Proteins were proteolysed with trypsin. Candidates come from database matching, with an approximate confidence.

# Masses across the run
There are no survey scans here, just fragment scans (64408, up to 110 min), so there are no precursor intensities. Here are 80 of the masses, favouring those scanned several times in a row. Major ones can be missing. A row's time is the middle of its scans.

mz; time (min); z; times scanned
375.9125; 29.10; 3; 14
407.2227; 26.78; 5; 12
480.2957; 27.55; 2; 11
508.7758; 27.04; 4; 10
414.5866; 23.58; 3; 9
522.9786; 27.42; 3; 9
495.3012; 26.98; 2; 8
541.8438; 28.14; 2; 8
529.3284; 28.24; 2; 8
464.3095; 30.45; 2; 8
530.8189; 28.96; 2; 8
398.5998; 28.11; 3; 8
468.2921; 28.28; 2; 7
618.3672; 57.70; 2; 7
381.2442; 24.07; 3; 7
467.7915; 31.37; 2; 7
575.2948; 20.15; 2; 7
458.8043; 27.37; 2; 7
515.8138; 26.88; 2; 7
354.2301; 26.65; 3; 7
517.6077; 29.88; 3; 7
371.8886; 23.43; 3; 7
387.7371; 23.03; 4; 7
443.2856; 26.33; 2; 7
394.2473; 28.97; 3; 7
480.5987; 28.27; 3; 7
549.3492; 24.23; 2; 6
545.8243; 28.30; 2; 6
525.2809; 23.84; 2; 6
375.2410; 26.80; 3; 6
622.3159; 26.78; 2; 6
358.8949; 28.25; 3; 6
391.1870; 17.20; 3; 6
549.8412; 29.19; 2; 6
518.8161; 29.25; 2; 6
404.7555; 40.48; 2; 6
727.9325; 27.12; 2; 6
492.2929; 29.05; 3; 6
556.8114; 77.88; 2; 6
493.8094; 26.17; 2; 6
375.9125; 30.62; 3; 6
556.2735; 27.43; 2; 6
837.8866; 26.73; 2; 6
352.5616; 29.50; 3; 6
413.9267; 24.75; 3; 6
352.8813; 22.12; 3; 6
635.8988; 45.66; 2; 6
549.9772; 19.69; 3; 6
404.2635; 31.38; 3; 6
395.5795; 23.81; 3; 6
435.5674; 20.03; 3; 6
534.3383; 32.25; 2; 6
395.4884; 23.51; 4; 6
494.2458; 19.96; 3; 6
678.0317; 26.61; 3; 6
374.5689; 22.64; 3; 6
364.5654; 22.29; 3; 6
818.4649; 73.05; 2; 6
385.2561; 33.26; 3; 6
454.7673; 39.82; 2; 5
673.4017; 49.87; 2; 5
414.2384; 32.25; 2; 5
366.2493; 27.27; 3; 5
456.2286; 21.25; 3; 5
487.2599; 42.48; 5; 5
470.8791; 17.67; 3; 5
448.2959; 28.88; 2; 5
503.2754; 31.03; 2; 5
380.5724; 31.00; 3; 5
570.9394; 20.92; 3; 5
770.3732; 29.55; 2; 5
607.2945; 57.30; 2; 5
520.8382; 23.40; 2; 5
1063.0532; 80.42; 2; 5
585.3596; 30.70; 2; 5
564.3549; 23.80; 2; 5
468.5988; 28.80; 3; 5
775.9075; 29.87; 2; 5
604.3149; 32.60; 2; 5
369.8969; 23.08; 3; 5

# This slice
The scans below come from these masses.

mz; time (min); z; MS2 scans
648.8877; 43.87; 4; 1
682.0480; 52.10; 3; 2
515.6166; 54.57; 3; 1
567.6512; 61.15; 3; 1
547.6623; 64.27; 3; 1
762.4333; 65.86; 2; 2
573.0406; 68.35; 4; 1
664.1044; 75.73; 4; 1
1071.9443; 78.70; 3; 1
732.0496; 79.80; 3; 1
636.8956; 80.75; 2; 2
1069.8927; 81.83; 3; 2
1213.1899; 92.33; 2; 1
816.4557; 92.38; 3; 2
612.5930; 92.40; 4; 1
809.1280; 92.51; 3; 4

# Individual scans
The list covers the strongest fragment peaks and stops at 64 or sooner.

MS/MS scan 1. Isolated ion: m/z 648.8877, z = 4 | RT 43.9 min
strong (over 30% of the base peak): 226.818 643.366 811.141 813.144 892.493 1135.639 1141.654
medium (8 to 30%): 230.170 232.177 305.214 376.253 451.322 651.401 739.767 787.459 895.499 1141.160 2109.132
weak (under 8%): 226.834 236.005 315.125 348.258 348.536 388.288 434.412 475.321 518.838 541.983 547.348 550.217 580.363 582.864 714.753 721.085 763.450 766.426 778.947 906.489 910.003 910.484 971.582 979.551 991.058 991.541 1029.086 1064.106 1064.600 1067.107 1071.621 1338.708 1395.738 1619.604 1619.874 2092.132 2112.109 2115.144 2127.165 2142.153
Ions assigned:
- y1 +K[TMTpro], 451.322
- y2 +E, 580.363
- y3 +A, 651.401
- y4 +D, 766.426
- y9++, 778.947
- y12+++ +VK[TMTpro]E, 739.767
- b1 +[TMTpro]-A, 376.253
- b2 +V, 475.321
- b4++ +K[TMTpro]E, 518.838
- b5++ +G, 547.348
- b6++ +A, 582.864
- b10++, 971.582
- b12++ +AE, 1071.621
- b12+++, 714.753
- a1, 348.258
- whole tag, 305.214
Sequence: [TMTpro]-AVK[TMTpro]EGATK[TMTpro]EDAEK[TMTpro], very strong

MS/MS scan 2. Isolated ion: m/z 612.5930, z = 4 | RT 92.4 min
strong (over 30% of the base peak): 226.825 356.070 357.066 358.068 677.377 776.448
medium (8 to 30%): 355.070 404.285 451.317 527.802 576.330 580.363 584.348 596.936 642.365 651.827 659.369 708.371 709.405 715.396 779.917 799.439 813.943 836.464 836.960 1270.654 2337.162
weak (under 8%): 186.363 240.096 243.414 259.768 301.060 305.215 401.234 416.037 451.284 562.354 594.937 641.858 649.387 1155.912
Ions assigned: none made
Sequence: unassigned

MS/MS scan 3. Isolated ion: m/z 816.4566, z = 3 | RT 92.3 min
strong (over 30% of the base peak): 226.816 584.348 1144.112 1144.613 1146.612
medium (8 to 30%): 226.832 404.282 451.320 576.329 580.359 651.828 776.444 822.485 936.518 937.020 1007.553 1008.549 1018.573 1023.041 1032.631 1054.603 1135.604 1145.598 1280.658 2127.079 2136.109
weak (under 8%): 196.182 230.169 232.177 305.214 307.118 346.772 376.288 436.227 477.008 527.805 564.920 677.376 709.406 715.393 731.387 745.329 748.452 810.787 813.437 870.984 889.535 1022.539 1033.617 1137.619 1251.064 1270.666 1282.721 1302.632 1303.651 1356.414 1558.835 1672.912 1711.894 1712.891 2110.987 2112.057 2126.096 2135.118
Ions assigned: none made
Sequence: unidentified

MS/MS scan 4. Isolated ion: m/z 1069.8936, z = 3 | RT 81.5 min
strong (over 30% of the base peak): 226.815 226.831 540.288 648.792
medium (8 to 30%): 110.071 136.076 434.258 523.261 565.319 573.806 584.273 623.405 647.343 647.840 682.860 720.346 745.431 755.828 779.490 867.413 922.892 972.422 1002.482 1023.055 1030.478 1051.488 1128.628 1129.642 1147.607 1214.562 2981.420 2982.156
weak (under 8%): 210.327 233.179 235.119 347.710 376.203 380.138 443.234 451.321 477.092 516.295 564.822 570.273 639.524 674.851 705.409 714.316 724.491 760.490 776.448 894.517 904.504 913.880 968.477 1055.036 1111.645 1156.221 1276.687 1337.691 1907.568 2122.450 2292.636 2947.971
Ions assigned:
- y1 +K[TMTpro], 451.321
- y3 +AT, 623.405
- y5 +GV, 779.490
- y6 +N[Deamidated], 894.517
- y7++ +H, 516.295
- y8 +P, 1128.628
- y8++, 564.822
- b1 +[TMTpro]-E, 434.258
- b4 +GTL, 705.409
- b5 +A, 776.448
- b6 +Q, 904.504
- imm H, 110.071
- imm Y, 136.076
Sequence: [TMTpro]-EGTLAQNQFAYELYFPHN[Deamidated]GVATK[TMTpro], strong

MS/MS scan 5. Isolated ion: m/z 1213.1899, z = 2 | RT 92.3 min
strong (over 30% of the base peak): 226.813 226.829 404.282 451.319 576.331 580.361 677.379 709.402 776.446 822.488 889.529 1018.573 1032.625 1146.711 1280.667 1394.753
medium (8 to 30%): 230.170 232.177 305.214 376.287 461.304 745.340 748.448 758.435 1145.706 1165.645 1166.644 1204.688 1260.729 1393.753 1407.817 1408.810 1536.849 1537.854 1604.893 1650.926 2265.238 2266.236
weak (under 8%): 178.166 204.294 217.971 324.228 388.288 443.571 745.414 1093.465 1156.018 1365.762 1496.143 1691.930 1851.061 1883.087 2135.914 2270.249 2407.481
Ions assigned:
- y1 +K[TMTpro], 451.319
- y2 +E, 580.361
- y3 +E, 709.402
- y4 +L, 822.488
- y6 +PL, 1032.625
- y7 +L, 1145.706
- y8 +D, 1260.729
- y10 +EF, 1536.849
- b1 +[TMTpro]-V, 404.282
- b2 +G, 461.304
- b3 +D, 576.331
- b4 +T, 677.379
- b5 +V, 776.446
- b6 +I, 889.529
- b7 +E, 1018.573
- b8 +F, 1165.645
- b9 +D, 1280.667
- b10 +L, 1393.753
- b5-H2O, 758.435
- a1, 376.287
- a5, 748.448
- a10, 1365.762
- internal-LPL, 324.228
- whole tag, 305.214
- y7 13C, 1146.711
- b8 13C, 1166.644
- b10 13C, 1394.753
- y10 13C, 1537.854
Sequence: [TMTpro]-VGDTVIEFDLPLLEEK[TMTpro], very strong

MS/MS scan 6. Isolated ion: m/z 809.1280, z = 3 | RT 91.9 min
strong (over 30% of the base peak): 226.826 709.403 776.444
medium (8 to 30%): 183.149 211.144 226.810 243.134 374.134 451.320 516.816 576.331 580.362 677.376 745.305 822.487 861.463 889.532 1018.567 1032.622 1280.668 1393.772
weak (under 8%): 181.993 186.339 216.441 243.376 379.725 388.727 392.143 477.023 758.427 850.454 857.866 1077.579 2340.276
Same neutral mass as scan 5, at another charge and at about the same time. Shared peaks include that scan's b7, b9, b10, y1, y2, y3, y4 and y6.
Ions assigned:
- y1 +K[TMTpro], 451.320
- y2 +E, 580.362
- y3 +E, 709.403
- y4 +L, 822.487
- y6 +PL, 1032.622
- y6++, 516.816
- b3 +[TMTpro]-VGD, 576.331
- b4 +T, 677.376
- b5 +V, 776.444
- b6 +I, 889.532
- b7 +E, 1018.567
- b9 +FD, 1280.668
- b10 +L, 1393.772
- b5-H2O, 758.427
- internal-LP-CO, 183.149
- internal-LP, 211.144
- internal-IE, 243.134
- internal-EFD-H2O, 374.134
- internal-EFD, 392.143
Sequence: [TMTpro]-VGDTVIEFDLPLLEEK[TMTpro], very strong

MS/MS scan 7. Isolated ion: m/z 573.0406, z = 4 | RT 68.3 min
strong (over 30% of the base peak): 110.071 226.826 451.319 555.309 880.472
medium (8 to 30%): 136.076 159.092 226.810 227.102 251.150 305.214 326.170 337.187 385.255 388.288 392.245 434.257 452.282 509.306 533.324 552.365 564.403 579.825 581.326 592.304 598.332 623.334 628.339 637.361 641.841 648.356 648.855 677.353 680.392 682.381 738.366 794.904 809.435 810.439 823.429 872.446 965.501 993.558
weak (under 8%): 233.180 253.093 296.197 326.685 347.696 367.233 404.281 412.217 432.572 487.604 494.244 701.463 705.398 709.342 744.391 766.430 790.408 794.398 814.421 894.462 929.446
Ions assigned:
- y3 +PLR, 385.255
- y5 +NE, 628.339
- y6 +W, 814.421
- y7 +D, 929.446
- b1 +[TMTpro]-E, 434.257
- b2 +F, 581.326
- b3 +Y, 744.391
- b4 +Q, 872.446
- b9++, 738.366
- imm H, 110.071
- imm Y, 136.076
- imm W, 159.092
- whole tag, 305.214
Sequence: [TMTpro]-EFYQHLTHDWNEPLR, very strong

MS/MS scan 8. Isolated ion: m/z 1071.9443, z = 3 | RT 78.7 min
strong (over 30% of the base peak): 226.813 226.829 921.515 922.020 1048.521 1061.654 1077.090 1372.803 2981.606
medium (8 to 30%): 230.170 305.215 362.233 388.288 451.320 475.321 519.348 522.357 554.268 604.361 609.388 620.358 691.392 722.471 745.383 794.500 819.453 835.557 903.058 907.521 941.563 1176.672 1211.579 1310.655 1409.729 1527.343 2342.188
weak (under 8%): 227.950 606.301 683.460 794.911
Ions assigned:
- y1 +K[TMTpro], 451.320
- y2 +A, 522.357
- y3 +S, 609.388
- y4 +L, 722.471
- y5 +L, 835.557
- y7 +PE, 1061.654
- y8 +D, 1176.672
- y10 +PV, 1372.803
- y11++ +K[TMTpro], 903.058
- b1 +[TMTpro]-G, 362.233
- b2 +I, 475.321
- b3 +E, 604.361
- b4 +S, 691.392
- b6 +GA, 819.453
- b8 +ND, 1048.521
- b9 +Y, 1211.579
- b10 +V, 1310.655
- b11 +V, 1409.729
- b12++ +K[TMTpro], 921.515
- b15++ +PVD, 1077.090
- whole tag, 305.215
- b12++ 13C, 922.020
Sequence: [TMTpro]-GIESGANDYVVK[TMTpro]PVDPELLSAK[TMTpro], very strong

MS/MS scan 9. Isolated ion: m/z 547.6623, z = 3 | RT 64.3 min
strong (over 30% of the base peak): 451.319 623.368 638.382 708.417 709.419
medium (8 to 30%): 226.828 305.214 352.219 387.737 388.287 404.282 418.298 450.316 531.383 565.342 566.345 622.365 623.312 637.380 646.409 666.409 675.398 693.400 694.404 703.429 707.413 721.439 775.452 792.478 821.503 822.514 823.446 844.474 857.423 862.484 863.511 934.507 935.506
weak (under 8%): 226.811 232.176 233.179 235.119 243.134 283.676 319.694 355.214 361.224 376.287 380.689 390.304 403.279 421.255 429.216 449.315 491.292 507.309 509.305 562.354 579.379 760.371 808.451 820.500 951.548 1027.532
Ions assigned:
- y1 +K[TMTpro], 451.319
- y2 +Q, 579.379
- y3 +S, 666.409
- b1 +[TMTpro]-I, 418.298
- b2 +I, 531.383
- b3 +D, 646.409
- b4 +E, 775.452
- b5 +S, 862.484
- y2-NH3, 562.354
- b5-H2O, 844.474
- a1, 390.304
- whole tag, 305.214
Sequence: [TMTpro]-IIDESISQK[TMTpro], very strong

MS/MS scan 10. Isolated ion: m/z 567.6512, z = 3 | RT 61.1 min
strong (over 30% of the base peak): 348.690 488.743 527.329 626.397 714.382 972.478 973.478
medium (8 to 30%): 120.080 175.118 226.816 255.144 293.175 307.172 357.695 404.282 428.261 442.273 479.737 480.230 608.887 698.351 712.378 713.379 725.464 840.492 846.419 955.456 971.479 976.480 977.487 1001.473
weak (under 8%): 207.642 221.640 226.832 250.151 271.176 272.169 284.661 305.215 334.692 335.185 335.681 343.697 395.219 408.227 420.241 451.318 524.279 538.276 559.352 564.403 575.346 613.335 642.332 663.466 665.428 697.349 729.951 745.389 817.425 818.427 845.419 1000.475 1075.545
Ions assigned:
- y1 +R, 175.118
- y2 +P, 272.169
- y4 +GV, 428.261
- y5 +V, 527.329
- y6 +V, 626.397
- y7 +V, 725.464
- y8 +D, 840.492
- b1 +[TMTpro]-H, 442.273
- b1++, 221.640
- b2++ +G, 250.151
- b3 +N, 613.335
- b3++, 307.172
- b4 +T, 714.382
- b4++, 357.695
- b6 +FD, 976.480
- b6++, 488.743
- b7 +V, 1075.545
- b7++, 538.276
- y2-NH3, 255.144
- b4-H2O++, 348.690
- b6-H2O++, 479.737
- b6-NH3++, 480.230
- imm F, 120.080
- whole tag, 305.215
Sequence: [TMTpro]-HGNTFDVVVGVPR, very strong

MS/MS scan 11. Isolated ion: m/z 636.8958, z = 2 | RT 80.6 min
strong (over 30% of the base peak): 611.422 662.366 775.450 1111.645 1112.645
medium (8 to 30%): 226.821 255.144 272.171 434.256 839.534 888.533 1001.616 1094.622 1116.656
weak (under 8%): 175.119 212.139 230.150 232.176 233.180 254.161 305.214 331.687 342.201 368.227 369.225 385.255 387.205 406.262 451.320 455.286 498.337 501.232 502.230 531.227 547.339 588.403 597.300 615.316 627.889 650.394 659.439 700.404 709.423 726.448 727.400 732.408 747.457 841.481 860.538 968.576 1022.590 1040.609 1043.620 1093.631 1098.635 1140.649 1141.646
Ions assigned:
- y1 +R, 175.119
- y2 +P, 272.171
- y3 +I, 385.255
- y4 +I, 498.337
- y5 +L, 611.422
- y6 +D, 726.448
- y7 +L, 839.534
- b1 +[TMTpro]-E, 434.256
- b2 +L, 547.339
- b3 +D, 662.366
- b4 +L, 775.450
- b5 +I, 888.533
- b6 +I, 1001.616
- y2-H2O, 254.161
- y2-NH3, 255.144
- y3-NH3, 368.227
- y6-NH3, 709.423
- a1, 406.262
- a4, 747.457
- a5, 860.538
- prec-H2O++, 627.889
- internal-LDL, 342.201
- internal-LDLI, 455.286
- whole tag, 305.214
Sequence: [TMTpro]-ELDLIIPR, very strong
Probable second peptide in the scan: [TMTpro]-ALVAENMDLPAIPPR (3+), giving y3 369.225, b3 588.403, y6 650.394, b4 659.439

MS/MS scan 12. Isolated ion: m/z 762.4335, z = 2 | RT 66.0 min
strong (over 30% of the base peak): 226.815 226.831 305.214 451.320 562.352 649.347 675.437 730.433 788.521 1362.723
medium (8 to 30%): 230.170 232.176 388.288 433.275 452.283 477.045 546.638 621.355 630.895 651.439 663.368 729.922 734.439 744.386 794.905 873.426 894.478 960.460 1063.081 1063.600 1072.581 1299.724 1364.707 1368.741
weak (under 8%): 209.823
Ions assigned:
- y1 +K[TMTpro], 451.320
- y3 +SL, 651.439
- y6 +YEE, 1072.581
- b1 +[TMTpro]-F, 452.283
- b3 +YE, 744.386
- b4 +E, 873.426
- b5 +S, 960.460
- whole tag, 305.214
Sequence: [TMTpro]-FYEESLK[TMTpro], very strong

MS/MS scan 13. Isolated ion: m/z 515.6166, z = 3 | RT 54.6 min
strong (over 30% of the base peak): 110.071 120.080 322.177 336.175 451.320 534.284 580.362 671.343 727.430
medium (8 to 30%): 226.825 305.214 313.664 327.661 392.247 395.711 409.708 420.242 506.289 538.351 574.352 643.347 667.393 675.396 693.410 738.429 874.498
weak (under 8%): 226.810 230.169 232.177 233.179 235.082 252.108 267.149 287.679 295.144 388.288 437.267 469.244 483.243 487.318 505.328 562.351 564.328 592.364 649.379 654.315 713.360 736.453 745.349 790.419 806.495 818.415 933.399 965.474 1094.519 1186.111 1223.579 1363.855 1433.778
Ions assigned:
- y1 +K[TMTpro], 451.320
- y2 +E, 580.362
- y3 +F, 727.430
- y4 +F, 874.498
- b1 +[TMTpro]-D, 420.242
- b2 +N, 534.284
- b3 +H, 671.343
- b3++, 336.175
- b4 +F, 818.415
- b4++, 409.708
- b5 +F, 965.474
- b5++, 483.243
- b6 +E, 1094.519
- y2-H2O, 562.351
- b3-NH3, 654.315
- b3-NH3++, 327.661
- a1, 392.247
- a3, 643.347
- a4, 790.419
- internal-NH, 252.108
- internal-FF-CO, 267.149
- internal-FF, 295.144
- imm H, 110.071
- imm F, 120.080
- whole tag, 305.214
Sequence: [TMTpro]-DNHFFEK[TMTpro], very strong

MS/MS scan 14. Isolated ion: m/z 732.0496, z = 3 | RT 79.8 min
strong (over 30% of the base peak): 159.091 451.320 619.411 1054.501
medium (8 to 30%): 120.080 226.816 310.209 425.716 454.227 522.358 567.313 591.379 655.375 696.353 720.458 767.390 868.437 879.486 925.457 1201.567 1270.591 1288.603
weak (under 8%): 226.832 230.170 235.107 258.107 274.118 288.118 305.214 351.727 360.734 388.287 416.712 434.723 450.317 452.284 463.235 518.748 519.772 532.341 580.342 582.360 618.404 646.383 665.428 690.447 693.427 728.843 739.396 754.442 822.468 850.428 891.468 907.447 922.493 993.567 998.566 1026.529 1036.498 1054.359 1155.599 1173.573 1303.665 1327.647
Ions assigned:
- y1 +K[TMTpro], 451.320
- y2 +A, 522.358
- y3 +P, 619.411
- y3++, 310.209
- y4 +T, 720.458
- y4++, 360.734
- y6 +SW, 993.567
- b1 +[TMTpro]-F, 452.284
- b2 +D, 567.313
- b3 +E, 696.353
- b4 +A, 767.390
- b5 +T, 868.437
- b6 +G, 925.457
- b7 +E, 1054.501
- b8 +F, 1201.567
- b9 +S, 1288.603
- y4-H2O++, 351.727
- b5-H2O, 850.428
- b6-H2O, 907.447
- b7-H2O, 1036.498
- b9-H2O, 1270.591
- a4, 739.396
- a8, 1173.573
- internal-FS, 235.107
- internal-SW, 274.118
- internal-TGE, 288.118
- imm F, 120.080
- imm W, 159.091
- whole tag, 305.214
Sequence: [TMTpro]-FDEATGEFSWTPAK[TMTpro], very strong

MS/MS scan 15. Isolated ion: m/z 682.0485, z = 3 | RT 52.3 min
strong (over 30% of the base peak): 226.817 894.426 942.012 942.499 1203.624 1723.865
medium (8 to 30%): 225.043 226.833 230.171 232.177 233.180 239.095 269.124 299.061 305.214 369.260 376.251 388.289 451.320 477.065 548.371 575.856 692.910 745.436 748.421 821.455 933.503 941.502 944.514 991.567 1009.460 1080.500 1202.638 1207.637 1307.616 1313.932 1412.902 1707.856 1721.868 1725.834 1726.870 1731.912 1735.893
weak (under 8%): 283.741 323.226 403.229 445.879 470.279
Ions assigned:
- y3 +VER, 403.229
- y7, 894.426
- y8 +D, 1009.460
- y9 +A, 1080.500
- y11 +LN, 1307.616
- b1++ +[TMTpro]-K[TMTpro], 369.260
- b5++, 575.856
- b7++ +YA, 692.910
- b9++ +QE, 821.455
- b8-NH3++, 748.421
- whole tag, 305.214
Sequence: [TMTpro]-K[TMTpro]LNADYAQEVER, very strong

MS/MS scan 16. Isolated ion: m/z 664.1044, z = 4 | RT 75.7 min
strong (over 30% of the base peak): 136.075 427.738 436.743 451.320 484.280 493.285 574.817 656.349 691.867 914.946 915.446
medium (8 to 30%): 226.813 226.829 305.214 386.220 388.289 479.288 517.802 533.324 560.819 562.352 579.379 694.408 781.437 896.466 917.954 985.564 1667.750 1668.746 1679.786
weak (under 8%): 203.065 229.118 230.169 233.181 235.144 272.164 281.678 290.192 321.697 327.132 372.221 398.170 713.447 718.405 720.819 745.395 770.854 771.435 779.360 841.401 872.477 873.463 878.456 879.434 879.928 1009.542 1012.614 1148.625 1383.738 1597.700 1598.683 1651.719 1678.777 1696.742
Ions assigned:
- y1 +K[TMTpro], 451.320
- y2 +Q, 579.379
- y2++, 290.192
- y3 +D, 694.408
- y4 +S, 781.437
- y5 +D, 896.466
- y6 +L, 1009.542
- b2++ +[TMTpro]-TH, 272.164
- b3++ +V, 321.697
- b4 +E, 771.435
- b4++, 386.220
- b5 +T, 872.477
- b5++, 436.743
- b6 +I, 985.564
- b6++, 493.285
- b7 +Y, 1148.625
- b7++, 574.817
- b8++ +Y, 656.349
- b9++ +A, 691.867
- y2-NH3, 562.352
- y2-NH3++, 281.678
- y5-H2O, 878.456
- y5-NH3, 879.434
- b5-H2O++, 427.738
- b6-H2O++, 484.280
- internal-DS, 203.065
- internal-VE, 229.118
- internal-YY, 327.132
- internal-YYA, 398.170
- imm Y, 136.075
- whole tag, 305.214
Sequence: [TMTpro]-THVETIYYAYVLDSDQK[TMTpro], very strong

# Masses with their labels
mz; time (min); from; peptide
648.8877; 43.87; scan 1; [TMTpro]-AVK[TMTpro]EGATK[TMTpro]EDAEK[TMTpro]
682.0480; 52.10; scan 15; [TMTpro]-K[TMTpro]LNADYAQEVER
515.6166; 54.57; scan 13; [TMTpro]-DNHFFEK[TMTpro]
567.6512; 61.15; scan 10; [TMTpro]-HGNTFDVVVGVPR
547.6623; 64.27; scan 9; [TMTpro]-IIDESISQK[TMTpro]
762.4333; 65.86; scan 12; [TMTpro]-FYEESLK[TMTpro]
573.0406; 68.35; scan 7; [TMTpro]-EFYQHLTHDWNEPLR
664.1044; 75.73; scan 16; [TMTpro]-THVETIYYAYVLDSDQK[TMTpro]
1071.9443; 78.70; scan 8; [TMTpro]-GIESGANDYVVK[TMTpro]PVDPELLSAK[TMTpro]
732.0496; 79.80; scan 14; [TMTpro]-FDEATGEFSWTPAK[TMTpro]
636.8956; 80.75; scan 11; [TMTpro]-ELDLIIPR
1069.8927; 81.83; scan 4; [TMTpro]-EGTLAQNQFAYELYFPHN[Deamidated]GVATK[TMTpro]
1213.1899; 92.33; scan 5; [TMTpro]-VGDTVIEFDLPLLEEK[TMTpro]
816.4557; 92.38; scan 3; unknown
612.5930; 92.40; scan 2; unknown
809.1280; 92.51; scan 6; [TMTpro]-VGDTVIEFDLPLLEEK[TMTpro]